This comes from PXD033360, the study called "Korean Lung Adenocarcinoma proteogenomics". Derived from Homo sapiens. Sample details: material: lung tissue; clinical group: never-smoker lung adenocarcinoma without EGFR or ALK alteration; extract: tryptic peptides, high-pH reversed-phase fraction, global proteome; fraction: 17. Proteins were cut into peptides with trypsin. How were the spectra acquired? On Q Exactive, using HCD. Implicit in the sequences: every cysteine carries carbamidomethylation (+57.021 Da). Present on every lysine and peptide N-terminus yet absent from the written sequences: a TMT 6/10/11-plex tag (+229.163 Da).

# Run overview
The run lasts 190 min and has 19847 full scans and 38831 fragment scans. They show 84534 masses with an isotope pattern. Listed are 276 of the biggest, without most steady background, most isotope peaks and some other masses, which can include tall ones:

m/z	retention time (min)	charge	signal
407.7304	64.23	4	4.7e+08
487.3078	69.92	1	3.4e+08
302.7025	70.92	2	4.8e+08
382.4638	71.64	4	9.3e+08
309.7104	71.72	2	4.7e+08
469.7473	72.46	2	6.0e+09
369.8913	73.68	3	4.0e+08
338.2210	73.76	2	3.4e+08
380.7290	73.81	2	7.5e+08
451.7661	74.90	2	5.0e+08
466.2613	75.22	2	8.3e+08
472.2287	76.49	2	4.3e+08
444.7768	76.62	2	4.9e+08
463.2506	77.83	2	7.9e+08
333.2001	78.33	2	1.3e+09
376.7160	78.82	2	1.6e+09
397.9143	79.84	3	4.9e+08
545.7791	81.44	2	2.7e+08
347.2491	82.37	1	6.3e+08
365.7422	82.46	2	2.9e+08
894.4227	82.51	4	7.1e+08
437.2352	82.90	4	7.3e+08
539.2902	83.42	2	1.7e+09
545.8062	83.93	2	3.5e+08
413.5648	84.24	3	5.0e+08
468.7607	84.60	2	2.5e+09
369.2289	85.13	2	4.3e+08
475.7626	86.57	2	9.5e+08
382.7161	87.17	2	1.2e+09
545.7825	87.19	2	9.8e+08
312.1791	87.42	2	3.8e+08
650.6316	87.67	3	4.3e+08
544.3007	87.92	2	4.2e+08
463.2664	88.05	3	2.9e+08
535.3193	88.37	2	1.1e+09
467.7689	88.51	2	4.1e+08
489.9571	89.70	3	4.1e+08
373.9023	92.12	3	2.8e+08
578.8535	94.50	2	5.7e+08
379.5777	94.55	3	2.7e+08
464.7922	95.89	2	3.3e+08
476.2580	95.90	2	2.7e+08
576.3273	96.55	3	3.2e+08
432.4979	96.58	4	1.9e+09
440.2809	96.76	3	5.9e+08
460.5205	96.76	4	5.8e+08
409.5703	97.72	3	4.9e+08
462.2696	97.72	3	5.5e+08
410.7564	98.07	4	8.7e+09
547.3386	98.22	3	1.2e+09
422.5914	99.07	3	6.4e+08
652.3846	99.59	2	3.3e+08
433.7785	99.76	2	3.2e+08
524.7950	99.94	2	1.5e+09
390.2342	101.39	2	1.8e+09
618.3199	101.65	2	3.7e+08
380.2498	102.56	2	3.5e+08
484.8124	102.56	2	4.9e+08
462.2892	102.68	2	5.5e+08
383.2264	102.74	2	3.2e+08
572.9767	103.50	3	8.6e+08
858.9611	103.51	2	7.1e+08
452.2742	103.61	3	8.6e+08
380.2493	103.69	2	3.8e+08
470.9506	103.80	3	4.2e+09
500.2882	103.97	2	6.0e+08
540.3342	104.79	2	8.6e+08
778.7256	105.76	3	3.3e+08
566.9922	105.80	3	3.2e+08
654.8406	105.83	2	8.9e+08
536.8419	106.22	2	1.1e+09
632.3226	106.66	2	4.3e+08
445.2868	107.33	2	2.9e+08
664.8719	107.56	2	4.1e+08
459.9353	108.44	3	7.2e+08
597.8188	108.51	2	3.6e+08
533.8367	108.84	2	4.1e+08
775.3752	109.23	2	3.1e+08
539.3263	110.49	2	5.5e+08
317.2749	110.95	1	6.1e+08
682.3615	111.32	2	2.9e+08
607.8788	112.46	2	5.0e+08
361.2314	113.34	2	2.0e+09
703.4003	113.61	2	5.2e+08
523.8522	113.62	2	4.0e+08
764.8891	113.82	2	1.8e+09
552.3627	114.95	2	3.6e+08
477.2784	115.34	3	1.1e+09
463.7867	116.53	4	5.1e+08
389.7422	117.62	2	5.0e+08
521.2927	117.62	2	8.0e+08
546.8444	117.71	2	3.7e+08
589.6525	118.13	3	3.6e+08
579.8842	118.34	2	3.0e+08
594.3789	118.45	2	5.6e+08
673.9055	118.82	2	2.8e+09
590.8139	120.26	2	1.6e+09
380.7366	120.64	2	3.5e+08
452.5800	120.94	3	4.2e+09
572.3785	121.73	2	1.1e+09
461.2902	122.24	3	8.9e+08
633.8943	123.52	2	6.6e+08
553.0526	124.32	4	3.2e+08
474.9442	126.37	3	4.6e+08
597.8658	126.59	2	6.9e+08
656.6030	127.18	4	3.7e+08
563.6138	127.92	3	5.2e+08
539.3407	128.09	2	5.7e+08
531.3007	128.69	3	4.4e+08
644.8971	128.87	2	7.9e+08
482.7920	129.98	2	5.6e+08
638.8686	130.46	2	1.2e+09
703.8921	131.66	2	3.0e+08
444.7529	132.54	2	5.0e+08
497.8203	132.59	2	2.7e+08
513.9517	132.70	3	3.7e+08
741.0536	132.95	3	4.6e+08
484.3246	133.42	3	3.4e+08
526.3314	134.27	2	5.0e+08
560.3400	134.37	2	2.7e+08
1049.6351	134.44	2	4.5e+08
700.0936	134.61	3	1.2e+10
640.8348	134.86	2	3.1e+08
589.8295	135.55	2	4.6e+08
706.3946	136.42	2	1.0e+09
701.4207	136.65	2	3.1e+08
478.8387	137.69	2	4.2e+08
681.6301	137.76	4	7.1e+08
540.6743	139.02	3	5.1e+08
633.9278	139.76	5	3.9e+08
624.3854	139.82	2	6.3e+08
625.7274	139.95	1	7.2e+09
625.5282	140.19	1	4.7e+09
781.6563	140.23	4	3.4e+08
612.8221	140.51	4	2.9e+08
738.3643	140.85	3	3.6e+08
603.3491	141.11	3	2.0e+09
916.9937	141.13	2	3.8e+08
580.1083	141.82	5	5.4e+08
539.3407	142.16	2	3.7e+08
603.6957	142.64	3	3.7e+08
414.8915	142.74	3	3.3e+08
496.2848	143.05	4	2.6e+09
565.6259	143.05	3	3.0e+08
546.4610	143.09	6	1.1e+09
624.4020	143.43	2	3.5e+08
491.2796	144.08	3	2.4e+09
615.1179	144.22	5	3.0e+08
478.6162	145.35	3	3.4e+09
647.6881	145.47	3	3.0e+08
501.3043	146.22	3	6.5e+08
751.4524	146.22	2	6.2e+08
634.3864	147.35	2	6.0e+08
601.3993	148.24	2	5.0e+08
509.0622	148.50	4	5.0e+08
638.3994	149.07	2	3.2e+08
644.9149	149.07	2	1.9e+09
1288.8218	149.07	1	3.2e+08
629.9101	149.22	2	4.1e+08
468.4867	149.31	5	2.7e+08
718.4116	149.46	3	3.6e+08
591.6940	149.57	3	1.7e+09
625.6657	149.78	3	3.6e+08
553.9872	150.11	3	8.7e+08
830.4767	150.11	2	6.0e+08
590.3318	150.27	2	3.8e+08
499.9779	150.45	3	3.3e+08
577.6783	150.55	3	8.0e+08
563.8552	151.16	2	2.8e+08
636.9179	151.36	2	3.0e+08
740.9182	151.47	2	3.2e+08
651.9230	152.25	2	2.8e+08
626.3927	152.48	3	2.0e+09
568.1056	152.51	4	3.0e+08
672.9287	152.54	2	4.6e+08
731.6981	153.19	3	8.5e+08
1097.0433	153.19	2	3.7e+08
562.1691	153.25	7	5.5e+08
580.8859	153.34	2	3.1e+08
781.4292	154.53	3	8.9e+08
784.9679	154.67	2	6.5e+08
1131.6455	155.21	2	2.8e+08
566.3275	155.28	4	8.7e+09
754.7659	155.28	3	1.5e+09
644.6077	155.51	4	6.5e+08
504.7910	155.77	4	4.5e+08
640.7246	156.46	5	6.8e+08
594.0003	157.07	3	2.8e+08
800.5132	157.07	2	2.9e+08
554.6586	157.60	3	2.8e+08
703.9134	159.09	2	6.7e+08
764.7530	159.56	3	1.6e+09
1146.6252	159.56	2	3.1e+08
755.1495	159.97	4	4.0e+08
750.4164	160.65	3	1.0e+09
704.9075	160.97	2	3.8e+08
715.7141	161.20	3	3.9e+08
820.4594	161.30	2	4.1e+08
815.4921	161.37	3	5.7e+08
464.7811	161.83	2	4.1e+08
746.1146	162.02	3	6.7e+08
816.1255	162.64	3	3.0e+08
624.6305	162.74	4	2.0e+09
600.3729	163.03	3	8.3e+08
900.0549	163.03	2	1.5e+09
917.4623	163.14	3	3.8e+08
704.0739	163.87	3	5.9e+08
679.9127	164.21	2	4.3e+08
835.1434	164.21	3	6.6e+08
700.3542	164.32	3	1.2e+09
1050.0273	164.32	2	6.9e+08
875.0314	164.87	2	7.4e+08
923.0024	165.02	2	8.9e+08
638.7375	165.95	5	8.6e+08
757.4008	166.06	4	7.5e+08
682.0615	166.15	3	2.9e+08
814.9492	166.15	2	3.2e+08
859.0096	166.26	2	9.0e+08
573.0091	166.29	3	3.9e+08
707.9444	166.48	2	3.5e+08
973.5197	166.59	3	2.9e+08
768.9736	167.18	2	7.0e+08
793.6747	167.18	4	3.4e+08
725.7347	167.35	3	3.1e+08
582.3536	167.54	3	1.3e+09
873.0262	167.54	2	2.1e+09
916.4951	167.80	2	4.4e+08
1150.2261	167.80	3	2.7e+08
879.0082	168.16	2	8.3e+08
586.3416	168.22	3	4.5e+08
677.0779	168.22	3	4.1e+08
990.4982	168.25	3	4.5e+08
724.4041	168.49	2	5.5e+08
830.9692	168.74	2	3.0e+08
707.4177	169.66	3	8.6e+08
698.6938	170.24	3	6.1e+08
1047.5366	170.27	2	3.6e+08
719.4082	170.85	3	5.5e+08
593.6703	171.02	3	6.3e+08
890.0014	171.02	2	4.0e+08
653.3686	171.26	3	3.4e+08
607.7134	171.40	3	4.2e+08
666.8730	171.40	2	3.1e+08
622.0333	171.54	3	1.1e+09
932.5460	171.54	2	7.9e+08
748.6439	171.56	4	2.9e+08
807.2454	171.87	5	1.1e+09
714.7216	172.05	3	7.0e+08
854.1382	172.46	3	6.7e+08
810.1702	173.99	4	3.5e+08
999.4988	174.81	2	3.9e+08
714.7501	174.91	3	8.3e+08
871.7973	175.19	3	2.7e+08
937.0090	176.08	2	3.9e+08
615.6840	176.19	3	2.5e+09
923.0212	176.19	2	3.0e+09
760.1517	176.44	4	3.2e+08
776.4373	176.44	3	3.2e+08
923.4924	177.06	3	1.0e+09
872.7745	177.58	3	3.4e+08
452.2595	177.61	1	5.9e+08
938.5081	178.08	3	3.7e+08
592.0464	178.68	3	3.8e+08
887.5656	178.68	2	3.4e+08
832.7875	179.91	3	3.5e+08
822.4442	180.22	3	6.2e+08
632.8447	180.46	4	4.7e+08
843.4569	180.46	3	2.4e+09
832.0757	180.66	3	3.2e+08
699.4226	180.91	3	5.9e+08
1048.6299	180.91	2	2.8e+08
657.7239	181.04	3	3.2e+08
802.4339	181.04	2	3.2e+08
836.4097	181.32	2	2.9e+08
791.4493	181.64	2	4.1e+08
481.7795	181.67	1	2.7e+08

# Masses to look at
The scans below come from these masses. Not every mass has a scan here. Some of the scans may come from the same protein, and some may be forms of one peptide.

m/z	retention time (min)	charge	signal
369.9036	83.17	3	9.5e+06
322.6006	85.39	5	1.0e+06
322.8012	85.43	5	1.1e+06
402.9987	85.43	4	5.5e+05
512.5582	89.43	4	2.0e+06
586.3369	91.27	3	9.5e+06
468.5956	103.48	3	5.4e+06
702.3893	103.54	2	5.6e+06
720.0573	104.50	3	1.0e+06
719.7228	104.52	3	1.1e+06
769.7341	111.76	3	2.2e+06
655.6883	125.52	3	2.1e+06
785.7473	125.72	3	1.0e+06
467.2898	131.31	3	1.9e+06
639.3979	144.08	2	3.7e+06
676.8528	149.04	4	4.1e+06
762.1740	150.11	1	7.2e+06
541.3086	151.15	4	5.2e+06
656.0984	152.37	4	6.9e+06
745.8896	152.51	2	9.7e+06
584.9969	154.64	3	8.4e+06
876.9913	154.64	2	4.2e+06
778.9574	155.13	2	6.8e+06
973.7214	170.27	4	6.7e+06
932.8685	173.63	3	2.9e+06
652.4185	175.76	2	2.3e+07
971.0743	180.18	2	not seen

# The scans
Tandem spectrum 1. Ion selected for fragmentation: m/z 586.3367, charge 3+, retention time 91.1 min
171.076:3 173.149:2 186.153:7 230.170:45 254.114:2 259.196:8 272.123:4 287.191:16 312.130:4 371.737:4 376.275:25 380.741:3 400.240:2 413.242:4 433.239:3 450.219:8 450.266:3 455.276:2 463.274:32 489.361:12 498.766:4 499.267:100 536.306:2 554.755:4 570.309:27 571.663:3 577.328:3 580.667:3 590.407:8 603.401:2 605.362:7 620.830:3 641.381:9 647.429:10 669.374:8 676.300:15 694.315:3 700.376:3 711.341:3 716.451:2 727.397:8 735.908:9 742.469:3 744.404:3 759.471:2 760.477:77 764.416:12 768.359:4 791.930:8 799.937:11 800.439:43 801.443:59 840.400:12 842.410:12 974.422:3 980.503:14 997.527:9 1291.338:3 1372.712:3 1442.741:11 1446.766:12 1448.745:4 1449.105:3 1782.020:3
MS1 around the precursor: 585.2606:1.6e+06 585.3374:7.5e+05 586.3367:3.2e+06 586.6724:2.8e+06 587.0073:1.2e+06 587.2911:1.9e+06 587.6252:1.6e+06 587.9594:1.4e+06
Fragment assignments:
| m/z | ion |
|---|---|
| 171.076 | internal P(ox)G |
| 230.170 | whole tag |
| 254.114 | internal P(ox)GT-H2O |
| 259.196 | a1 |
| 272.123 | internal P(ox)GT |
| 287.191 | b1 |
| 371.737 | y5-H2O 2+ |
| 376.275 | y1 |
| 380.741 | y5 2+ |
| 400.240 | b2 |
| 413.242 | b6 2+ |
| 433.239 | b7-NH3 2+ |
| 489.361 | y2 |
| 499.267 | b8 2+ |
| 536.306 | y8-NH3 2+ |
| 570.309 | b4 |
| 580.667 | precursor-NH3 3+ |
| 590.407 | y3 |
| 641.381 | a5 |
| 647.429 | y4 |
| 669.374 | b5 |
| 727.397 | y12-NH3 2+ |
| 735.908 | y12 2+ |
| 742.469 | y5-H2O |
| 760.477 | y5 |
| 980.503 | b8-NH3 |
| 997.527 | b8 |
Peptide candidates:
1. GP(ox)P(ox)GVRGDP(ox)GTLK | likely

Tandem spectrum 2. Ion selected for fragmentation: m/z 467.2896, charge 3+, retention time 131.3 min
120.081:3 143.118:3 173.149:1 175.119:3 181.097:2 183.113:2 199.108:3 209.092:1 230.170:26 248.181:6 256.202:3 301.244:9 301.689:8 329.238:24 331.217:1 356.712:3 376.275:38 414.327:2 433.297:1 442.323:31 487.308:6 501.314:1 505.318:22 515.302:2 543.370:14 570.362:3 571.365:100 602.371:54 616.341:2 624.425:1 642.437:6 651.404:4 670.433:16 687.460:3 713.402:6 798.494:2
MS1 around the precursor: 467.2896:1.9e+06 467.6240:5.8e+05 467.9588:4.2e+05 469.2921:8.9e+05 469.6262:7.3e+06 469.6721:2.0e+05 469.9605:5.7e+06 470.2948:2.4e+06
Fragment assignments:
| m/z | ion |
|---|---|
| 230.170 | whole tag |
| 301.244 | a1 |
| 301.689 | y3 2+ |
| 329.238 | b1 |
| 356.712 | y4-H2O 2+ |
| 376.275 | y1 |
| 414.327 | a2 |
| 442.323 | b2 |
| 487.308 | y2-H2O |
| 505.318 | y2 |
| 543.370 | a3 |
| 571.365 | b3 |
| 602.371 | y3 |
| 642.437 | a4 |
| 670.433 | b4 |
| 713.402 | y4-NH3 |
| 798.494 | b5 |
Peptide candidates:
1. VLEVQPEK | confident

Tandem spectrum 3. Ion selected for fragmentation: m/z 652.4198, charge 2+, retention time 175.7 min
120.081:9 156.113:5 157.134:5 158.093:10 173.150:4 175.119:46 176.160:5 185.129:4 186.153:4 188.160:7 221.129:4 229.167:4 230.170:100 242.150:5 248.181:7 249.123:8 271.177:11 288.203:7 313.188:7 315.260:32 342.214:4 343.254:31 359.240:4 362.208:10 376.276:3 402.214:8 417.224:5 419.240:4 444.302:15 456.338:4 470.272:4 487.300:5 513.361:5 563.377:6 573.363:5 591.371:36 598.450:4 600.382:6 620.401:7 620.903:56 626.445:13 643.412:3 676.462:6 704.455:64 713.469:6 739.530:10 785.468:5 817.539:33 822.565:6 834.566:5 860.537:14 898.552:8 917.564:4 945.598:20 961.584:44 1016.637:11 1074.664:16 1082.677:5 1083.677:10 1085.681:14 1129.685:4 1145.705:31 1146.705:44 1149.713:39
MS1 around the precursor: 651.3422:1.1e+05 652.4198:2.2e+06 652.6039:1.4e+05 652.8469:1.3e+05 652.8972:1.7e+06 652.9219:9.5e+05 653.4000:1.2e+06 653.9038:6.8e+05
Fragment assignments:
| m/z | ion |
|---|---|
| 120.081 | imm. F |
| 157.134 | internal AI-CO |
| 158.093 | y1-NH3 |
| 175.119 | y1 |
| 185.129 | internal AI |
| 221.129 | internal TF-CO |
| 230.170 | whole tag |
| 242.150 | internal LQ |
| 249.123 | internal TF |
| 271.177 | y2-NH3 |
| 288.203 | y2 |
| 313.188 | internal LQA |
| 315.260 | a1 |
| 342.214 | y3-NH3 |
| 343.254 | b1 |
| 359.240 | y3 |
| 362.208 | internal TFL |
| 444.302 | b2 |
| 470.272 | y4-NH3 |
| 487.300 | y4 |
| 563.377 | a3 |
| 573.363 | b3-H2O |
| 591.371 | b3 |
| 600.382 | y5 |
| 643.412 | precursor-H2O 2+ |
| 676.462 | a4 |
| 704.455 | b4 |
| 713.469 | y6 |
| 817.539 | b5 |
| 860.537 | y7 |
| 945.598 | b6 |
| 961.584 | y8 |
| 1016.637 | b7 |
Peptide candidates:
1. ITFLLQAIR | confident

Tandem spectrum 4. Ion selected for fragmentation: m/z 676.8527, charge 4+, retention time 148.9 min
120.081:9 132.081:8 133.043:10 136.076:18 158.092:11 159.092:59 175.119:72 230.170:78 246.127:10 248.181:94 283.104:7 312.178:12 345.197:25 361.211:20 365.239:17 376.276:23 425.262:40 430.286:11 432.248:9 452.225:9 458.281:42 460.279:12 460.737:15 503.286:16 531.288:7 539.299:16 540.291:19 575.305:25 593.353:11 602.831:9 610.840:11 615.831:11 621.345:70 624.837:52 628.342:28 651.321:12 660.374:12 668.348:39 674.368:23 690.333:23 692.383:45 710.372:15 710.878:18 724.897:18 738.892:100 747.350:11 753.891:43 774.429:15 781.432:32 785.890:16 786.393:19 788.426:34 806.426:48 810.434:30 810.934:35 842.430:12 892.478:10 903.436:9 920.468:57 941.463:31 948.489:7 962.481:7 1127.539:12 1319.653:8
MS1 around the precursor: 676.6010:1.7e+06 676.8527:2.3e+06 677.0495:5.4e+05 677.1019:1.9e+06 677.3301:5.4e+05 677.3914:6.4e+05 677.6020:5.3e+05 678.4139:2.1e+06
Fragment assignments:
| m/z | ion |
|---|---|
| 133.043 | imm. C(cam) |
| 158.092 | y1-NH3 |
| 159.092 | imm. W |
| 175.119 | y1 |
| 230.170 | whole tag |
| 312.178 | y2 |
| 361.211 | b1 |
| 425.262 | y3 |
| 460.279 | b2 |
| 540.291 | y4 |
| 575.305 | b3 |
| 615.831 | b8-H2O 2+ |
| 624.837 | b8 2+ |
| 651.321 | y5-NH3 |
| 668.348 | y5 |
| 674.368 | b9 2+ |
| 690.333 | b4 |
| 738.892 | b10 2+ |
| 747.350 | b5 |
| 781.432 | y6 |
| 788.426 | b11 2+ |
| 941.463 | y7 |
| 1127.539 | y8 |
Peptide candidates:
1. MVDDGSGKVEVWCIQDLHR selected as M+2 | confident

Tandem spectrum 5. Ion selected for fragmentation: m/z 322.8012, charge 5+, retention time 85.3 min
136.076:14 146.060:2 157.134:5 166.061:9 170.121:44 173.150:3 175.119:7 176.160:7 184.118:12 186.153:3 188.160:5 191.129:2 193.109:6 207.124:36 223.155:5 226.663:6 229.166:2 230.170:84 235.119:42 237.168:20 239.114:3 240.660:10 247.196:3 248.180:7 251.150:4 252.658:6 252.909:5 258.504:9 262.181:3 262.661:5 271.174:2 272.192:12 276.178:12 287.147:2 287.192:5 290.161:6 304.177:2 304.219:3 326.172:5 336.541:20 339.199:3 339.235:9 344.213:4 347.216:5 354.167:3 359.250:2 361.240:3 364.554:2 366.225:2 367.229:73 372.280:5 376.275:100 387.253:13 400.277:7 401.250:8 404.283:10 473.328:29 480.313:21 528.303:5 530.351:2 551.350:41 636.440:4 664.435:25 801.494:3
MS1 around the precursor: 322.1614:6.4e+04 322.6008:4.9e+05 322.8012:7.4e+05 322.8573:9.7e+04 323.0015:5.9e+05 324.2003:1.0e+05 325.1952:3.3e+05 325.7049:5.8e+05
Fragment assignments:
| m/z | ion |
|---|---|
| 184.118 | b1 2+ |
| 207.124 | internal HP-CO |
| 223.155 | internal LH-CO |
| 230.170 | whole tag |
| 235.119 | internal HP |
| 237.168 | y2 2+ |
| 239.114 | internal HT |
| 240.660 | b2 2+ |
| 251.150 | internal LH |
| 276.178 | b3 2+ |
| 339.235 | a1 |
| 347.216 | y4-H2O 2+ |
| 359.250 | y1-NH3 |
| 367.229 | b1 |
| 376.275 | y1 |
| 401.250 | b5 2+ |
| 473.328 | y2 |
| 480.313 | b2 |
| 551.350 | b3 |
| 636.440 | a4 |
| 664.435 | b4 |
| 801.494 | b5 |
Peptide candidates:
1. HLALHPHTPK selected as M+1 | confident

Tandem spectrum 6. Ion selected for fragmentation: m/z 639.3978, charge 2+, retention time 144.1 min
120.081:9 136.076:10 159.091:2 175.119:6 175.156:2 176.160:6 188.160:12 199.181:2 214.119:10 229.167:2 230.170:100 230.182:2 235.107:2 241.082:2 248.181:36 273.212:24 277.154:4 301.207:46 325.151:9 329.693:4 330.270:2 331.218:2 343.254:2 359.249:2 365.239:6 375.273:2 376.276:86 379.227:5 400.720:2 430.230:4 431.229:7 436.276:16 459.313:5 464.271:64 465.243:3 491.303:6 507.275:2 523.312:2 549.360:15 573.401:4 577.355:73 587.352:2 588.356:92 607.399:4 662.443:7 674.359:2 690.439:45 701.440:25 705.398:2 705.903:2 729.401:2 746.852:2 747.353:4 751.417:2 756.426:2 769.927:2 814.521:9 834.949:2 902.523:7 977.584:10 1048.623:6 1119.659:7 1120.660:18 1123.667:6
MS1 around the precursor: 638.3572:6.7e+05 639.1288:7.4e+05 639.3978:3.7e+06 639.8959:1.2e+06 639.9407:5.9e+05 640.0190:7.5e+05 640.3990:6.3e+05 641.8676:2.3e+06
Fragment assignments:
| m/z | ion |
|---|---|
| 136.076 | imm. Y |
| 230.170 | whole tag |
| 273.212 | a1 |
| 277.154 | internal YL |
| 301.207 | b1 |
| 359.249 | y1-NH3 |
| 376.276 | y1 |
| 436.276 | a2 |
| 464.271 | b2 |
| 491.303 | y2 |
| 549.360 | a3 |
| 577.355 | b3 |
| 588.356 | y3 |
| 662.443 | a4 |
| 690.439 | b4 |
| 701.440 | y4 |
| 814.521 | y5 |
| 902.523 | b6 |
| 977.584 | y6 |
Peptide candidates:
1. AYLLPDK | confident

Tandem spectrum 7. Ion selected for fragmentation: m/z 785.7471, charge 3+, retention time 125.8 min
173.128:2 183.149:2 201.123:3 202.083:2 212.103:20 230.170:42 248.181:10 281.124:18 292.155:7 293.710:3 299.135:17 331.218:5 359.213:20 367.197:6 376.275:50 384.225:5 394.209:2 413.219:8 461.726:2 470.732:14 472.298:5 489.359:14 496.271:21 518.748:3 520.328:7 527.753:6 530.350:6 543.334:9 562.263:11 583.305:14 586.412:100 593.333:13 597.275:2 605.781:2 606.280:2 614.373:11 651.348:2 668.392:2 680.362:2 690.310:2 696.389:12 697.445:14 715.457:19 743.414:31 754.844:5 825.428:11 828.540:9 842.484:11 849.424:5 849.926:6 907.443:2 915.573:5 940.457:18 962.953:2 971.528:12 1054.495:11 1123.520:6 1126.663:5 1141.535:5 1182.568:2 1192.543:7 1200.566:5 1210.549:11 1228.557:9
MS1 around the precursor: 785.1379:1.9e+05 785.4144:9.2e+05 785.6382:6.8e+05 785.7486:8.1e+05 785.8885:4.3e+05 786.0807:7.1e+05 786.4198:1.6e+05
Fragment assignments:
| m/z | ion |
|---|---|
| 173.128 | internal SL-CO |
| 201.123 | internal SL |
| 202.083 | internal NS |
| 212.103 | internal PN |
| 230.170 | whole tag |
| 281.124 | internal SPN-H2O |
| 292.155 | b3 2+ |
| 293.710 | y3 2+ |
| 299.135 | internal SPN |
| 331.218 | a1 |
| 359.213 | b1 |
| 376.275 | y1 |
| 413.219 | b5 2+ |
| 461.726 | b6-H2O 2+ |
| 470.732 | b6 2+ |
| 489.359 | y2 |
| 496.271 | b2 |
| 518.748 | b7-H2O 2+ |
| 527.753 | b7 2+ |
| 562.263 | b8-H2O 2+ |
| 583.305 | b3 |
| 586.412 | y3 |
| 605.781 | b9-H2O 2+ |
| 606.280 | b9-NH3 2+ |
| 668.392 | a4 |
| 696.389 | b4 |
| 697.445 | y4-H2O |
| 715.457 | y4 |
| 754.844 | b12-H2O 2+ |
| 825.428 | b5 |
| 828.540 | y5 |
| 915.573 | y6 |
| 940.457 | b6 |
| 1054.495 | b7 |
| 1123.520 | b8-H2O |
| 1126.663 | y8 |
| 1141.535 | b8 |
| 1200.566 | a9 |
| 1210.549 | b9-H2O |
| 1228.557 | b9 |
Peptide candidates:
1. EHSLEDNSSPNSLEPLK selected as M+1 | confident

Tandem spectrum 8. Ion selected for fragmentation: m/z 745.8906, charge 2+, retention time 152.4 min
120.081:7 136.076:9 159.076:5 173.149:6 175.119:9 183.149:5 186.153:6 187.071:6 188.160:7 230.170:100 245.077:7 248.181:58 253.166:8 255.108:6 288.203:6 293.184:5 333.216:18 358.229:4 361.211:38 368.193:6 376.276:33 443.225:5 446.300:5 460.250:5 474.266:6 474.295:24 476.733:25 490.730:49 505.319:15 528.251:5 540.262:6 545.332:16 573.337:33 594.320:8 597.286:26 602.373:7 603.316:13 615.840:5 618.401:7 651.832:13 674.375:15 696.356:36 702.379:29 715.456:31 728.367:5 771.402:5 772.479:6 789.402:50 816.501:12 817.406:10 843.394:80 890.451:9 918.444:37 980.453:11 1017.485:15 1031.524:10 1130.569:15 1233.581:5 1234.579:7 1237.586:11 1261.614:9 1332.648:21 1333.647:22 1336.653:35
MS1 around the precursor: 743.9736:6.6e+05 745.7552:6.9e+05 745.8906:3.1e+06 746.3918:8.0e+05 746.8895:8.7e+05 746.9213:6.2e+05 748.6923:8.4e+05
Fragment assignments:
| m/z | ion |
|---|---|
| 230.170 | whole tag |
| 333.216 | a1 |
| 361.211 | b1 |
| 443.225 | y4-NH3 |
| 446.300 | a2 |
| 460.250 | y4 |
| 474.295 | b2 |
| 545.332 | b3 |
| 573.337 | y5 |
| 594.320 | b8 2+ |
| 651.832 | b9 2+ |
| 674.375 | b4 |
| 702.379 | y6 |
| 789.402 | b5 |
| 817.406 | y7 |
| 890.451 | a6 |
| 918.444 | b6 |
| 1017.485 | y9 |
| 1031.524 | b7 |
| 1130.569 | y10 |
Peptide candidates:
1. MLAEDELRDAV | confident

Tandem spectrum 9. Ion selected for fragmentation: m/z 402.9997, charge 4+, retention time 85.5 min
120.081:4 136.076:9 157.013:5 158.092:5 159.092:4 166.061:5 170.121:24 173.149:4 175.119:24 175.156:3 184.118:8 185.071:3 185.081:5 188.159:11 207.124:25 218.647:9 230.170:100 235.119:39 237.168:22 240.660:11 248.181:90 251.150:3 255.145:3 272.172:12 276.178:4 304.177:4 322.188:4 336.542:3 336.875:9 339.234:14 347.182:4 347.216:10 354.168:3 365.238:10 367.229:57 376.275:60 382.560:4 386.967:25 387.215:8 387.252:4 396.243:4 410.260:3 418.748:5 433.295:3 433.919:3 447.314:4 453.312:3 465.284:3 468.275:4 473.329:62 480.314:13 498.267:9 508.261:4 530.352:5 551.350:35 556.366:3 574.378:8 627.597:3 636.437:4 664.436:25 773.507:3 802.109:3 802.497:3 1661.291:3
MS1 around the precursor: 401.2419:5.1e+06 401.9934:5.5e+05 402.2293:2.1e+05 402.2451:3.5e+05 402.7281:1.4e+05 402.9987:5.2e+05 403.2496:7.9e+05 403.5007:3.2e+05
Fragment assignments:
| m/z | ion |
|---|---|
| 184.118 | b1 2+ |
| 230.170 | whole tag |
| 237.168 | y2 2+ |
| 240.660 | b2 2+ |
| 276.178 | b3 2+ |
| 322.188 | internal ALH |
| 339.234 | a1 |
| 347.216 | y4-H2O 2+ |
| 367.229 | b1 |
| 376.275 | y1 |
| 473.329 | y2 |
| 480.314 | b2 |
| 551.350 | b3 |
| 556.366 | y3-H2O |
| 574.378 | y3 |
| 636.437 | a4 |
| 664.436 | b4 |
Peptide candidates:
1. HLALHPHTPK | confident

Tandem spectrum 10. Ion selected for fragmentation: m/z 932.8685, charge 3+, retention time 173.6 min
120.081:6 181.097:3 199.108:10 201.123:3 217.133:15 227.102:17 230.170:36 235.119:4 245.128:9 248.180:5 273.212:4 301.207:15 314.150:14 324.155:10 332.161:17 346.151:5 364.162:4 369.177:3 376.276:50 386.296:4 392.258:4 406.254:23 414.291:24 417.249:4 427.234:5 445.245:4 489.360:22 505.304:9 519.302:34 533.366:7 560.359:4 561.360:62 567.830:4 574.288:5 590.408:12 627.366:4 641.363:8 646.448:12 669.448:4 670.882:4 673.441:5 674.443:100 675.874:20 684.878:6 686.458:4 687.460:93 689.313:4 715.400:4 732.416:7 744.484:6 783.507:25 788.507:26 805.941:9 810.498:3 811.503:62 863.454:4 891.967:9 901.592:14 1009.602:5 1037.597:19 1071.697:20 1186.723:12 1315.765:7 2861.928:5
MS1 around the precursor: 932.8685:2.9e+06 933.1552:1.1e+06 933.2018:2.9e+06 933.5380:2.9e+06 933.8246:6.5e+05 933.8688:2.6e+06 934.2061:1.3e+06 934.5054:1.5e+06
Fragment assignments:
| m/z | ion |
|---|---|
| 120.081 | imm. F |
| 181.097 | internal TP-H2O |
| 199.108 | internal TP |
| 201.123 | internal SI |
| 217.133 | internal PF-CO |
| 227.102 | internal PE |
| 230.170 | whole tag |
| 235.119 | internal HP |
| 245.128 | internal PF |
| 273.212 | a1 |
| 301.207 | b1 |
| 314.150 | internal PFS-H2O |
| 324.155 | internal PEP |
| 332.161 | internal PFS |
| 346.151 | internal HPE-H2O |
| 364.162 | internal HPE |
| 376.276 | y1 |
| 386.296 | a2 |
| 406.254 | b5 2+ |
| 414.291 | b2 |
| 445.245 | internal PFSI |
| 489.360 | y2 |
| 519.302 | b7 2+ |
| 533.366 | a3 |
| 561.360 | b3 |
| 567.830 | b8 2+ |
| 574.288 | internal PFSIE |
| 590.408 | y3 |
| 641.363 | b9 2+ |
| 646.448 | a4 |
| 669.448 | y4-H2O |
| 674.443 | b4 |
| 675.874 | b10-H2O 2+ |
| 684.878 | b10 2+ |
| 687.460 | y4 |
| 689.313 | internal PFSIEN(deam) |
| 732.416 | b11-H2O 2+ |
| 783.507 | a5 |
| 788.507 | y5 |
| 805.941 | b12 2+ |
| 811.503 | b5 |
| 863.454 | b13 2+ |
| 891.967 | b14 2+ |
| 901.592 | y6 |
| 1009.602 | a7 |
| 1037.597 | b7 |
| 1071.697 | y8 |
| 1186.723 | y9 |
| 1315.765 | y10 |
Peptide candidates:
1. AIFLHPEPFSIEN(deam)GLLTPTLK | confident

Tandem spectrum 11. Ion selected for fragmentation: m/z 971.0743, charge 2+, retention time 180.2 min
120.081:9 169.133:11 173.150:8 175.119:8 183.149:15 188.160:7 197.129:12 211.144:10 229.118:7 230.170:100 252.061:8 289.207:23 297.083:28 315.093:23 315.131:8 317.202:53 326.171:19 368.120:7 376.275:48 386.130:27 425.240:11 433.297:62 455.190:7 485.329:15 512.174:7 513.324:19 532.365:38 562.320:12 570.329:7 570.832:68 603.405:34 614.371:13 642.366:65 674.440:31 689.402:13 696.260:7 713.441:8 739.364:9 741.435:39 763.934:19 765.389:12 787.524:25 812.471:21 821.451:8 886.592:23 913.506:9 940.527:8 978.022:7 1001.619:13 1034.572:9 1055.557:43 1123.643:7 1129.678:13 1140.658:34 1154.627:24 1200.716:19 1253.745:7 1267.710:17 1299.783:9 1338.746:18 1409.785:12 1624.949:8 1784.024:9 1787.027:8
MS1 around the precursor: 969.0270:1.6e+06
Fragment assignments:
| m/z | ion |
|---|---|
| 169.133 | internal PV-CO |
| 197.129 | internal PV |
| 229.118 | internal VE |
| 230.170 | whole tag |
| 289.207 | a1 |
| 315.131 | internal AQD |
| 317.202 | b1 |
| 326.171 | internal PVE |
| 376.275 | y1 |
| 425.240 | internal PVEV |
| 433.297 | y2 |
| 485.329 | a3 |
| 513.324 | b3 |
| 532.365 | y3 |
| 603.405 | y4 |
| 614.371 | a4 |
| 642.366 | b4 |
| 674.440 | y5 |
| 713.441 | a5 |
| 741.435 | b5 |
| 787.524 | y6 |
| 812.471 | b6 |
| 886.592 | y7 |
| 940.527 | b7 |
| 1001.619 | y8 |
| 1055.557 | b8 |
| 1129.678 | y9 |
| 1154.627 | b9 |
| 1200.716 | y10 |
| 1267.710 | b10 |
| 1299.783 | y11 |
| 1338.746 | b11 |
| 1409.785 | b12 |
| 1624.949 | y14 |
Peptide candidates:
1. SPVEVAQDVLAAVGK | confident

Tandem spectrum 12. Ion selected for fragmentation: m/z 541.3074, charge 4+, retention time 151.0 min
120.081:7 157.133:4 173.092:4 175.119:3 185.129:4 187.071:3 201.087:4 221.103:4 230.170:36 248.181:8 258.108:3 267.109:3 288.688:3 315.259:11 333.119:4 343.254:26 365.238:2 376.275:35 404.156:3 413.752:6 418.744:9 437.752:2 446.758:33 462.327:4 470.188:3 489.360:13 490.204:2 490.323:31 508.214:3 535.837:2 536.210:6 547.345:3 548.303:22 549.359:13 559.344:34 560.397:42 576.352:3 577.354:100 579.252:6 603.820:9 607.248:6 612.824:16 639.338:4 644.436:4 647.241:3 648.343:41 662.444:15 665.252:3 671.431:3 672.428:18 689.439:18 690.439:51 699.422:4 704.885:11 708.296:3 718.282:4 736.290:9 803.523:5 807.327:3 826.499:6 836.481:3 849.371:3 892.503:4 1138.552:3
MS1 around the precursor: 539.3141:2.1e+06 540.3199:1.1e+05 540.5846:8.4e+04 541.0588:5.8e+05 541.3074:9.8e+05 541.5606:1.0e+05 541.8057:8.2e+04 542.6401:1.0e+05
Fragment assignments:
| m/z | ion |
|---|---|
| 120.081 | imm. F |
| 157.133 | internal IA-CO |
| 173.092 | internal AE-CO |
| 185.129 | internal IA |
| 187.071 | internal EG |
| 201.087 | internal AE |
| 230.170 | whole tag |
| 258.108 | internal AEG |
| 267.109 | internal HE |
| 315.259 | a1 |
| 343.254 | b1 |
| 376.275 | y1 |
| 413.752 | y5 2+ |
| 462.327 | a2 |
| 489.360 | y2 |
| 490.323 | b2 |
| 549.359 | a3 |
| 559.344 | b3-H2O |
| 560.397 | y3 |
| 577.354 | b3 |
| 662.444 | a4 |
| 671.431 | y4-H2O |
| 672.428 | b4-H2O |
| 689.439 | y4 |
| 690.439 | b4 |
| 803.523 | b5 |
| 826.499 | y5 |
Peptide candidates:
1. IFSIIAEGEM(ox)HEAIK | probable

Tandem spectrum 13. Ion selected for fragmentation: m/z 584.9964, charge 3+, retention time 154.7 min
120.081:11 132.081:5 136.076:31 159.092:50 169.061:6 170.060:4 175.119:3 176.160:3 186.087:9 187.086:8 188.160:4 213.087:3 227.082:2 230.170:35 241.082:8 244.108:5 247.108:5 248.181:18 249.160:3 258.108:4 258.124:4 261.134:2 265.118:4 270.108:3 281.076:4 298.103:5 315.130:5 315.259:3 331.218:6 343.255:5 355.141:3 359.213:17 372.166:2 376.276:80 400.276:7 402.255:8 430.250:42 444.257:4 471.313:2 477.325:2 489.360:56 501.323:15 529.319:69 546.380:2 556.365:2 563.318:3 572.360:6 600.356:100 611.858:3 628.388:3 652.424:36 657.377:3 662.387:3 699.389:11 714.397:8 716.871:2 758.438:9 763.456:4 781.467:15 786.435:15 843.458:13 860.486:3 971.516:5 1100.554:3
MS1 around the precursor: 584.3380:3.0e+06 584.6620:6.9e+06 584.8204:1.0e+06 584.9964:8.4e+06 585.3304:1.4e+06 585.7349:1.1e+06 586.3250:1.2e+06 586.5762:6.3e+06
Fragment assignments:
| m/z | ion |
|---|---|
| 136.076 | imm. Y |
| 159.092 | imm. W |
| 186.087 | internal GQ |
| 230.170 | whole tag |
| 244.108 | internal WG |
| 258.108 | internal QE |
| 258.124 | internal AW |
| 315.130 | internal GQE |
| 331.218 | a1 |
| 359.213 | b1 |
| 372.166 | internal WGQ |
| 376.276 | y1 |
| 402.255 | a2 |
| 430.250 | b2 |
| 489.360 | y2 |
| 501.323 | a3 |
| 529.319 | b3 |
| 572.360 | a4 |
| 600.356 | b4 |
| 652.424 | y3 |
| 758.438 | a5 |
| 763.456 | y4-H2O |
| 781.467 | y4 |
| 786.435 | b5 |
| 843.458 | b6 |
| 971.516 | b7 |
| 1100.554 | b8 |
Peptide candidates:
1. EAVAWGQEYLK selected as M+1 | confident

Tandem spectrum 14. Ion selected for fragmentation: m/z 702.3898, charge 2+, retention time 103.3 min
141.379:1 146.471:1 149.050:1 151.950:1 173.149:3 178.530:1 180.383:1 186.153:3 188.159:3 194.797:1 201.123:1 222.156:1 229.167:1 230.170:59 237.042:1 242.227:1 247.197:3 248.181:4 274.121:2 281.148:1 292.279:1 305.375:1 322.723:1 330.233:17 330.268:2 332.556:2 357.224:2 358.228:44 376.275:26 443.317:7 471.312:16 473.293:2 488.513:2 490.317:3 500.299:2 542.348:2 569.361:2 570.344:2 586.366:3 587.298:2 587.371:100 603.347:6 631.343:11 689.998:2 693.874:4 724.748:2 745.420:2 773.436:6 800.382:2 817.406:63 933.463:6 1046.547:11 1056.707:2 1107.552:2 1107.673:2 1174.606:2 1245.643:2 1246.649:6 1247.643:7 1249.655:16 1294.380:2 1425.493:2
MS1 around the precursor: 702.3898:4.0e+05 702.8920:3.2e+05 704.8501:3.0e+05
Fragment assignments:
| m/z | ion |
|---|---|
| 230.170 | whole tag |
| 274.121 | internal IC |
| 330.233 | a1 |
| 358.228 | b1 |
| 376.275 | y1 |
| 443.317 | a2 |
| 471.312 | b2 |
| 473.293 | y2-NH3 |
| 490.317 | y2 |
| 569.361 | y3-H2O |
| 570.344 | y3-NH3 |
| 587.371 | y3 |
| 603.347 | a3 |
| 631.343 | b3 |
| 693.874 | precursor-NH3 2+ |
| 773.436 | y5 |
| 800.382 | b5-NH3 |
| 817.406 | b5 |
| 933.463 | y6 |
| 1046.547 | y7 |
Peptide candidates:
1. QICADPNK | confident

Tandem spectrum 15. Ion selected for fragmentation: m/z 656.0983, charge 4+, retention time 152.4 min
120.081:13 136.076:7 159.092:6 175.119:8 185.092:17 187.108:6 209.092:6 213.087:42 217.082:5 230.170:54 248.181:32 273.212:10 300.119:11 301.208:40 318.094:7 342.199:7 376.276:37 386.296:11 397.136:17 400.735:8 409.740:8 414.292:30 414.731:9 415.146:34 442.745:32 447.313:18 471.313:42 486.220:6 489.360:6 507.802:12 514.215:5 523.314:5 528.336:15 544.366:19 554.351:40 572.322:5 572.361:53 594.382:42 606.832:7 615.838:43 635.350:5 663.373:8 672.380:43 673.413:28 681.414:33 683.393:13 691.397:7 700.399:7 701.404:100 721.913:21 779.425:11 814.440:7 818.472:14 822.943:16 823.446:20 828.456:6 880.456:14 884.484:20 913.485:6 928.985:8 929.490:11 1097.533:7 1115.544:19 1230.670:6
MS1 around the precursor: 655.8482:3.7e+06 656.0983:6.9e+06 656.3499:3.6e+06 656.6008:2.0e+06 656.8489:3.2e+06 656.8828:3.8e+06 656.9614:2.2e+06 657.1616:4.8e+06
Fragment assignments:
| m/z | ion |
|---|---|
| 120.081 | imm. F |
| 185.092 | internal PD-CO |
| 213.087 | internal PD |
| 217.082 | internal SE |
| 230.170 | whole tag |
| 273.212 | a1 |
| 300.119 | internal PDS |
| 301.208 | b1 |
| 318.094 | internal DSD |
| 376.276 | y1 |
| 386.296 | a2 |
| 400.735 | y5-H2O 2+ |
| 409.740 | y5 2+ |
| 414.292 | b2 |
| 415.146 | internal PDSD |
| 447.313 | y2 |
| 471.313 | b3 |
| 514.215 | internal PDSDV |
| 544.366 | a4 |
| 554.351 | b4-H2O |
| 572.361 | b4 |
| 594.382 | y3 |
| 673.413 | a5 |
| 681.414 | y4 |
| 683.393 | b5-H2O |
| 701.404 | b5 |
| 818.472 | y5 |
| 913.485 | b7 |
| 1097.533 | b9-H2O |
| 1115.544 | b9 |
| 1230.670 | y9-CH4SO |
Peptide candidates:
1. AIGTEPDSDVLSEIM(ox)HSFAK | probable

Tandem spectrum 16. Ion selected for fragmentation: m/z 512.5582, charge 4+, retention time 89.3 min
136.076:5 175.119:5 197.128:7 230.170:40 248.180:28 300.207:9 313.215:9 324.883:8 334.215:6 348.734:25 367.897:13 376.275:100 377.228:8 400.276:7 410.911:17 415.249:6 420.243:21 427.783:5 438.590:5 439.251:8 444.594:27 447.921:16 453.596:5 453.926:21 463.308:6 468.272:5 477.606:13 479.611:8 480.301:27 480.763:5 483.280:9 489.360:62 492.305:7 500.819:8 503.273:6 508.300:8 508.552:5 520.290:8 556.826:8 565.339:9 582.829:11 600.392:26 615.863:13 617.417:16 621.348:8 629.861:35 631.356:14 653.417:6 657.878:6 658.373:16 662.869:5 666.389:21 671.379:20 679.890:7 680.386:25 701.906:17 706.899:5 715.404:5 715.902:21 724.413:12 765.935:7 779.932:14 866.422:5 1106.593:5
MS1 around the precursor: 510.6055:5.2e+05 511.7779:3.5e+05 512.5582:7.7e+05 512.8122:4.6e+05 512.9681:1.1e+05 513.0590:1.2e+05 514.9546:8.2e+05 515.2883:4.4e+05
Fragment assignments:
| m/z | ion |
|---|---|
| 230.170 | whole tag |
| 334.215 | b4 3+ |
| 376.275 | y1 |
| 377.228 | b5 3+ |
| 420.243 | b6 3+ |
| 427.783 | b3-NH3 2+ |
| 453.926 | b7 3+ |
| 477.606 | b8 3+ |
| 489.360 | y2 |
| 492.305 | b4-NH3 2+ |
| 500.819 | b4 2+ |
| 508.300 | precursor-NH3 4+ |
| 508.552 | precursor-NH3 4+ isotope |
| 520.290 | b9 3+ |
| 556.826 | b5-NH3 2+ |
| 565.339 | b5 2+ |
| 600.392 | y3-NH3 |
| 617.417 | y3 |
| 621.348 | b6-NH3 2+ |
| 629.861 | b6 2+ |
| 671.379 | b7-H2O 2+ |
| 680.386 | b7 2+ |
| 706.899 | b8-H2O 2+ |
| 715.902 | b8 2+ |
| 779.932 | b9 2+ |
Peptide candidates:
1. RKQEEETAQLK | confident

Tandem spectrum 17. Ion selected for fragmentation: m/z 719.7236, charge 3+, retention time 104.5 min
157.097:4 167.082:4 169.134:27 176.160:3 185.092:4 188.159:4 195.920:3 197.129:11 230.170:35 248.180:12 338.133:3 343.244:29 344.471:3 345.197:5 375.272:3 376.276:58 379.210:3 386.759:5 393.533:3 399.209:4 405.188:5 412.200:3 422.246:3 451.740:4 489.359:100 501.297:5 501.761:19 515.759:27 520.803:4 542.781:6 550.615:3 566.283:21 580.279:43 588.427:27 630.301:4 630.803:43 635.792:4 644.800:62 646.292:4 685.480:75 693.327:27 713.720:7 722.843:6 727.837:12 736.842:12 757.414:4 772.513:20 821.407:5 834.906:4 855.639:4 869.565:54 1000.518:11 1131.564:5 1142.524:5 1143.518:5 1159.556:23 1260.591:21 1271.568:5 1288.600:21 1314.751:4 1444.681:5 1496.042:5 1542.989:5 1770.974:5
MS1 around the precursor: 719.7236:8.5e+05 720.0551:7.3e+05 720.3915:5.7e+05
Fragment assignments:
| m/z | ion |
|---|---|
| 157.097 | internal PS-CO |
| 167.082 | internal PS-H2O |
| 169.134 | internal PV-CO |
| 185.092 | internal PS |
| 197.129 | internal PV |
| 230.170 | whole tag |
| 343.244 | y4 2+ |
| 345.197 | b1 |
| 376.276 | y1 |
| 379.210 | b4 2+ |
| 386.759 | y5 2+ |
| 399.209 | b5-NH3 2+ |
| 489.359 | y2 |
| 501.297 | b2 |
| 515.759 | b7 2+ |
| 580.279 | b8 2+ |
| 588.427 | y3 |
| 635.792 | b9-H2O 2+ |
| 644.800 | b9 2+ |
| 685.480 | y4 |
| 693.327 | b10 2+ |
| 713.720 | precursor-H2O 3+ |
| 727.837 | b11-H2O 2+ |
| 736.842 | b11 2+ |
| 757.414 | b4 |
| 772.513 | y5 |
| 834.906 | b13 2+ |
| 869.565 | y6 |
| 1131.564 | a8 |
| 1142.524 | b8-NH3 |
| 1143.518 | b8-NH3 isotope |
| 1159.556 | b8 |
| 1271.568 | b9-NH3 |
| 1288.600 | b9 |
Peptide candidates:
1. DRQQGSEEEPSPVLK | confident

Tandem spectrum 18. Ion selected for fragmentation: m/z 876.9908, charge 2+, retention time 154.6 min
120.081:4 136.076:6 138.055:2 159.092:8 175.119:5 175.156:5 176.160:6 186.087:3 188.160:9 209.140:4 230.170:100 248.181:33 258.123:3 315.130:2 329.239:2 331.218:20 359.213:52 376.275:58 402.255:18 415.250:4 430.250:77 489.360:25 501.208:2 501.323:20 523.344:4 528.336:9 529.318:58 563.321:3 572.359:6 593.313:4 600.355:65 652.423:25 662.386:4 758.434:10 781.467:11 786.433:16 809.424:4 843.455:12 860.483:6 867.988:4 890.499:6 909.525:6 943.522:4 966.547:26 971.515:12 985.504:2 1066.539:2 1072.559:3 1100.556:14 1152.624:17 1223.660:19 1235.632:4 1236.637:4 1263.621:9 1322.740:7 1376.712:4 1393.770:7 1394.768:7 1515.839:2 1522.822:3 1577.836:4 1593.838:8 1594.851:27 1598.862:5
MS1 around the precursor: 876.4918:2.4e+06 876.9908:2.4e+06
Fragment assignments:
| m/z | ion |
|---|---|
| 136.076 | imm. Y |
| 159.092 | imm. W |
| 186.087 | internal GQ |
| 230.170 | whole tag |
| 258.123 | internal AW |
| 315.130 | internal GQE |
| 331.218 | a1 |
| 359.213 | b1 |
| 376.275 | y1 |
| 402.255 | a2 |
| 430.250 | b2 |
| 489.360 | y2 |
| 501.208 | internal WGQE |
| 501.323 | a3 |
| 529.318 | b3 |
| 572.359 | a4 |
| 600.355 | b4 |
| 652.423 | y3 |
| 781.467 | y4 |
| 786.433 | b5 |
| 843.455 | b6 |
| 909.525 | y5 |
| 943.522 | a7 |
| 966.547 | y6 |
| 971.515 | b7 |
| 1072.559 | a8 |
| 1100.556 | b8 |
| 1152.624 | y7 |
| 1223.660 | y8 |
| 1235.632 | a9 |
| 1236.637 | a9 isotope |
| 1263.621 | b9 |
| 1322.740 | y9 |
| 1376.712 | b10 |
| 1393.770 | y10 |
| 1394.768 | y10 isotope |
Peptide candidates:
1. EAVAWGQEYLK selected as M+1 | confident

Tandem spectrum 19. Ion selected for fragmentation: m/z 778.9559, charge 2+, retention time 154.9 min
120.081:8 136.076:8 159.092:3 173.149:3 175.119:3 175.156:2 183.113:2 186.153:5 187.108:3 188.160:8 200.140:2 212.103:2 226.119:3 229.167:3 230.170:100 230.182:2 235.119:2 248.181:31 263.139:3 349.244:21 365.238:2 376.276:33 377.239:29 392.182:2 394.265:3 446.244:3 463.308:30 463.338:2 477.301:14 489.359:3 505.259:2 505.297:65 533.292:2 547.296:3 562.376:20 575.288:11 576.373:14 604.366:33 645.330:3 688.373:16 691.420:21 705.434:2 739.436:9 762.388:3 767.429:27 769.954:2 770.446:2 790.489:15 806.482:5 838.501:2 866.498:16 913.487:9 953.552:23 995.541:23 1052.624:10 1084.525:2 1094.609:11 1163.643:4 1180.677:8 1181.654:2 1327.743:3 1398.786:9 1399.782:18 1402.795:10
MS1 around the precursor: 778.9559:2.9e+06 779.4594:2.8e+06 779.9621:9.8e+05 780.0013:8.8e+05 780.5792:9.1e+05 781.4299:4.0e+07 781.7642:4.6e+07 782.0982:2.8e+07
Fragment assignments:
| m/z | ion |
|---|---|
| 120.081 | imm. F |
| 136.076 | imm. Y |
| 187.108 | internal VS |
| 230.170 | whole tag |
| 263.139 | internal VY |
| 349.244 | a1 |
| 376.276 | y1 |
| 377.239 | b1 |
| 392.182 | internal YVE |
| 463.308 | y2 |
| 477.301 | a2 |
| 505.297 | b2 |
| 562.376 | y3 |
| 576.373 | a3 |
| 604.366 | b3 |
| 691.420 | y4 |
| 739.436 | a4 |
| 767.429 | b4 |
| 769.954 | precursor-H2O 2+ |
| 770.446 | precursor-NH3 2+ |
| 790.489 | y5 |
| 838.501 | a5 |
| 866.498 | b5 |
| 953.552 | y6 |
| 995.541 | b6 |
| 1052.624 | y7 |
| 1094.609 | b7 |
| 1180.677 | y8 |
Peptide candidates:
1. FQVYVEVSK | confident

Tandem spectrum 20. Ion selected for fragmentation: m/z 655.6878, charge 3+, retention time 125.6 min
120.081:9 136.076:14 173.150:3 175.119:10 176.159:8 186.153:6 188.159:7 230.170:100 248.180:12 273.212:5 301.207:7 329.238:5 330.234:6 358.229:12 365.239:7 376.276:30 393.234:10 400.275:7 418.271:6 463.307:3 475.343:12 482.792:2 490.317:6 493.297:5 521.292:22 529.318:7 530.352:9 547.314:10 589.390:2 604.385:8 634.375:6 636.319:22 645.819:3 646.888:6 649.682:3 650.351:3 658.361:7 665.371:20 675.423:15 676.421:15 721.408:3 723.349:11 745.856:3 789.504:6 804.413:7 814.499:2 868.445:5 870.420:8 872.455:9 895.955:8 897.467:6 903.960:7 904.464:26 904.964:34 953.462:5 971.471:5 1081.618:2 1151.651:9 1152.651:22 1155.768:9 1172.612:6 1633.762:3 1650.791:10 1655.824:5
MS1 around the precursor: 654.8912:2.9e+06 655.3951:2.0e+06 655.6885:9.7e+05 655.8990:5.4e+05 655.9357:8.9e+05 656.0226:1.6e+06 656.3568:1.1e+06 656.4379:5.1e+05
Fragment assignments:
| m/z | ion |
|---|---|
| 120.081 | imm. F |
| 136.076 | imm. Y |
| 230.170 | whole tag |
| 330.234 | a1 |
| 358.229 | b1 |
| 376.276 | y1 |
| 475.343 | y2 |
| 493.297 | a2 |
| 521.292 | b2 |
| 604.385 | y3 |
| 636.319 | b3 |
| 645.819 | b8 2+ |
| 649.682 | precursor-H2O 3+ |
| 665.371 | y9 2+ |
| 675.423 | y4 |
| 723.349 | b4 |
| 745.856 | b10 2+ |
| 804.413 | y11 2+ |
| 814.499 | y5-NH3 |
| 870.420 | b5 |
| 953.462 | b6-H2O |
| 971.471 | b6 |
Peptide candidates:
1. QYDSFTYRAEVK | confident

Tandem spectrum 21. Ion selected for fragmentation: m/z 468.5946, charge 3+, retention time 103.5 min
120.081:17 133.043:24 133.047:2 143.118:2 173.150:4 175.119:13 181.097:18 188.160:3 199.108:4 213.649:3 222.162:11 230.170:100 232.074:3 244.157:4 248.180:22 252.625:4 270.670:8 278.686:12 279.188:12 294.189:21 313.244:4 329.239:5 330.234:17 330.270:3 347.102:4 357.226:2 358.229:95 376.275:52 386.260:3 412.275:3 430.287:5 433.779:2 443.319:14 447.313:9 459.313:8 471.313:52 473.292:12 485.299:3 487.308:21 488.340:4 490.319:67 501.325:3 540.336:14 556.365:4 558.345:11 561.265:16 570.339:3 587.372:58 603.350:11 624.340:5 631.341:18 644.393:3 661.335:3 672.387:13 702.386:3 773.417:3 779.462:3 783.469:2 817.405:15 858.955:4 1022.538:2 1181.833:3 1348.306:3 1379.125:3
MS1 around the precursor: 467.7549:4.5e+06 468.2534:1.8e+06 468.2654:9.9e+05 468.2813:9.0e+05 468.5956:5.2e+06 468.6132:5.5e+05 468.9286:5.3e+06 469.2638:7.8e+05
Same neutral mass as scan 14, in a different charge state and at about the same time. Recurring here: that scan's b1, b2, b3, b5, y1, y2 and y3.
Fragment assignments:
| m/z | ion |
|---|---|
| 133.043 | imm. C(cam) |
| 230.170 | whole tag |
| 232.074 | internal CA |
| 294.189 | y3 2+ |
| 330.234 | a1 |
| 347.102 | internal CAD |
| 358.229 | b1 |
| 376.275 | y1 |
| 443.319 | a2 |
| 471.313 | b2 |
| 473.292 | y2-NH3 |
| 490.319 | y2 |
| 570.339 | y3-NH3 |
| 587.372 | y3 |
| 603.350 | a3 |
| 631.341 | b3 |
| 702.386 | b4 |
| 817.405 | b5 |
Peptide candidates:
1. QICADPNK | confident

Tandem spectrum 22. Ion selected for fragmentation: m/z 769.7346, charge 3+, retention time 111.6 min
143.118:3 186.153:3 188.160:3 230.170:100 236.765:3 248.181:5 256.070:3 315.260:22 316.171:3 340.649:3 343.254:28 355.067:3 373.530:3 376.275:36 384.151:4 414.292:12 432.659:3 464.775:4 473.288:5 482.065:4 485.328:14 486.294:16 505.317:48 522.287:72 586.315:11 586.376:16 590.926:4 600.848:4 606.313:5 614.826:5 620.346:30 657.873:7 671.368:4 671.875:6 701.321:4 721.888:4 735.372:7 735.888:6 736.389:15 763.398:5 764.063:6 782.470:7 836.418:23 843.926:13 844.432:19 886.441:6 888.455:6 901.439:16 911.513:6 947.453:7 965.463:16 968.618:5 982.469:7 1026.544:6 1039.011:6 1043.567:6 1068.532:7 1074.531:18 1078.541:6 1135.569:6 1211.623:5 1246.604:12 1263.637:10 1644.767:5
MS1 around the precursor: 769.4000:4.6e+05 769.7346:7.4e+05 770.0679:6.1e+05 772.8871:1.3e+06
Fragment assignments:
| m/z | ion |
|---|---|
| 230.170 | whole tag |
| 315.260 | a1 |
| 343.254 | b1 |
| 376.275 | y1 |
| 414.292 | b2 |
| 464.775 | b7 2+ |
| 485.328 | b3 |
| 505.317 | y2 |
| 522.287 | b8 2+ |
| 586.315 | b9 2+ |
| 586.376 | b4 |
| 606.313 | b10-NH3 2+ |
| 614.826 | b10 2+ |
| 620.346 | y3 |
| 671.368 | b11 2+ |
| 671.875 | b11 2+ isotope |
| 735.372 | y4 |
| 735.888 | b12 2+ |
| 736.389 | b12 2+ isotope |
| 763.398 | precursor-H2O 3+ |
| 782.470 | b6-NH3 |
| 836.418 | y5 |
| 843.926 | b14 2+ |
| 844.432 | b14 2+ isotope |
| 901.439 | b15 2+ |
| 911.513 | b7-NH3 |
| 947.453 | y6-H2O |
| 965.463 | y6 |
| 982.469 | y16 2+ |
| 1026.544 | b8-NH3 |
| 1043.567 | b8 |
| 1078.541 | y7 |
| 1135.569 | y8 |
| 1211.623 | b10-NH3 |
| 1246.604 | y9-NH3 |
| 1263.637 | y9 |
Peptide candidates:
1. LAATGREDQGIETDDEK selected as M+1 | confident

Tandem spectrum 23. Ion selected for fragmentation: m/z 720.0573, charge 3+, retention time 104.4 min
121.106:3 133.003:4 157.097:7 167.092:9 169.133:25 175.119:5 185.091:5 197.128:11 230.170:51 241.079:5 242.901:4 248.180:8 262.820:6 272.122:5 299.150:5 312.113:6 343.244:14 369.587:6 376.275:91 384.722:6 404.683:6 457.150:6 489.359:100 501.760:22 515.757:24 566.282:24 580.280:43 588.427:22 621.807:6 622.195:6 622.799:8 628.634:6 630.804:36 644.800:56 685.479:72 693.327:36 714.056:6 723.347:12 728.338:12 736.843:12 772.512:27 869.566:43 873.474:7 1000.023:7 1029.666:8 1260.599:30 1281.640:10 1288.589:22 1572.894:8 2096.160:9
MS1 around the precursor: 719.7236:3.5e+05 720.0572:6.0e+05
Fragment assignments:
| m/z | ion |
|---|---|
| 157.097 | internal PS-CO |
| 169.133 | internal PV-CO |
| 185.091 | internal PS |
| 197.128 | internal PV |
| 230.170 | whole tag |
| 343.244 | y4 2+ |
| 376.275 | y1 |
| 489.359 | y2 |
| 515.757 | b7 2+ |
| 580.280 | b8 2+ |
| 588.427 | y3 |
| 644.800 | b9 2+ |
| 685.479 | y4 |
| 693.327 | b10 2+ |
| 736.843 | b11 2+ |
| 772.512 | y5 |
| 869.566 | y6 |
| 1260.599 | a9 |
| 1288.589 | b9 |
Peptide candidates:
1. DRQQGSEEEPSPVLK selected as M+1 | confident

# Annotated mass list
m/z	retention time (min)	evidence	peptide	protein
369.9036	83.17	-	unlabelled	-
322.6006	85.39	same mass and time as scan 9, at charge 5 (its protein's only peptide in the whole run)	HLALHPHTPK	TTI1 (rests on one peptide)
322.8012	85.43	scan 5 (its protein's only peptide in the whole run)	HLALHPHTPK selected as M+1	TTI1 (rests on one peptide)
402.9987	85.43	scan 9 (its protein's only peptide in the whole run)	HLALHPHTPK	TTI1 (rests on one peptide)
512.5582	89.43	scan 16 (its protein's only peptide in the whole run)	RKQEEETAQLK	RABGAP1L (rests on one peptide)
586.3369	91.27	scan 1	GP(ox)P(ox)GVRGDP(ox)GTLK (uncertain)	COL4A3, if the peptide is right
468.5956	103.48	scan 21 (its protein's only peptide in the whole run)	QICADPNK	CCL18 (rests on one peptide)
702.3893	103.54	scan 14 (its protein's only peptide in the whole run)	QICADPNK	CCL18 (rests on one peptide)
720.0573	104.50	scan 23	DRQQGSEEEPSPVLK selected as M+1	SYTL2
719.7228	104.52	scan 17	DRQQGSEEEPSPVLK	SYTL2
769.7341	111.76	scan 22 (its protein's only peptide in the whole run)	LAATGREDQGIETDDEK selected as M+1	RABGAP1L (rests on one peptide)
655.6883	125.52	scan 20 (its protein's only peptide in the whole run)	QYDSFTYRAEVK	TMED3 (rests on one peptide)
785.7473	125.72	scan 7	EHSLEDNSSPNSLEPLK selected as M+1	SYTL2
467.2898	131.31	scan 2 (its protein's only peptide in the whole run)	VLEVQPEK	PUM3 (rests on one peptide)
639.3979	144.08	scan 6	AYLLPDK	SYTL2
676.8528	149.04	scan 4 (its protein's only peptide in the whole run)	MVDDGSGKVEVWCIQDLHR selected as M+2	VILL (rests on one peptide)
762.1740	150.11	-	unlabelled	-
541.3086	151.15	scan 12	IFSIIAEGEM(ox)HEAIK	IPO5
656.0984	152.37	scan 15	AIGTEPDSDVLSEIM(ox)HSFAK	IPO5
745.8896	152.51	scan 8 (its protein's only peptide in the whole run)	MLAEDELRDAV	ARF1 (or a close relative) (rests on one peptide)
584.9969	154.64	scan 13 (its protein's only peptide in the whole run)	EAVAWGQEYLK selected as M+1	VILL (rests on one peptide)
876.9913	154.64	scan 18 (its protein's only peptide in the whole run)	EAVAWGQEYLK selected as M+1	VILL (rests on one peptide)
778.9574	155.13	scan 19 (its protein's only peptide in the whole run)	FQVYVEVSK	NMI (rests on one peptide)
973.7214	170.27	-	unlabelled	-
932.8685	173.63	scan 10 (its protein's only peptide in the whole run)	AIFLHPEPFSIEN(deam)GLLTPTLK	ACSL5 (rests on one peptide)
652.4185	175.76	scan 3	ITFLLQAIR	IPO5
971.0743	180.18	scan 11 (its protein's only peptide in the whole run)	SPVEVAQDVLAAVGK	DHRS7B (rests on one peptide)

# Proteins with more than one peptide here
- Scans 3, 12 and 15: 3 peptides of Importin-5 (IPO5, O00410). These scans cover residues 42-50, 756-775 and 1038-1052 of its 1097 residues.
- Scans 4, 13 and 18: 2 peptides of Villin-like protein (VILL, O15195). These scans cover residues 385-403 and 664-674 of its 856 residues.
- Scans 6, 7, 17 and 23: 3 peptides of Synaptotagmin-like protein 2 (SYTL2, Q9HCH5). These scans cover residues 314-330, 483-497 and 671-677 of its 934 residues.
- Scans 16 and 22: 2 peptides of Rab GTPase-activating protein 1-like, isoform 10 (RABGAP1L, B7ZAP0). These scans cover residues 77-87 and 158-174 of its 253 residues.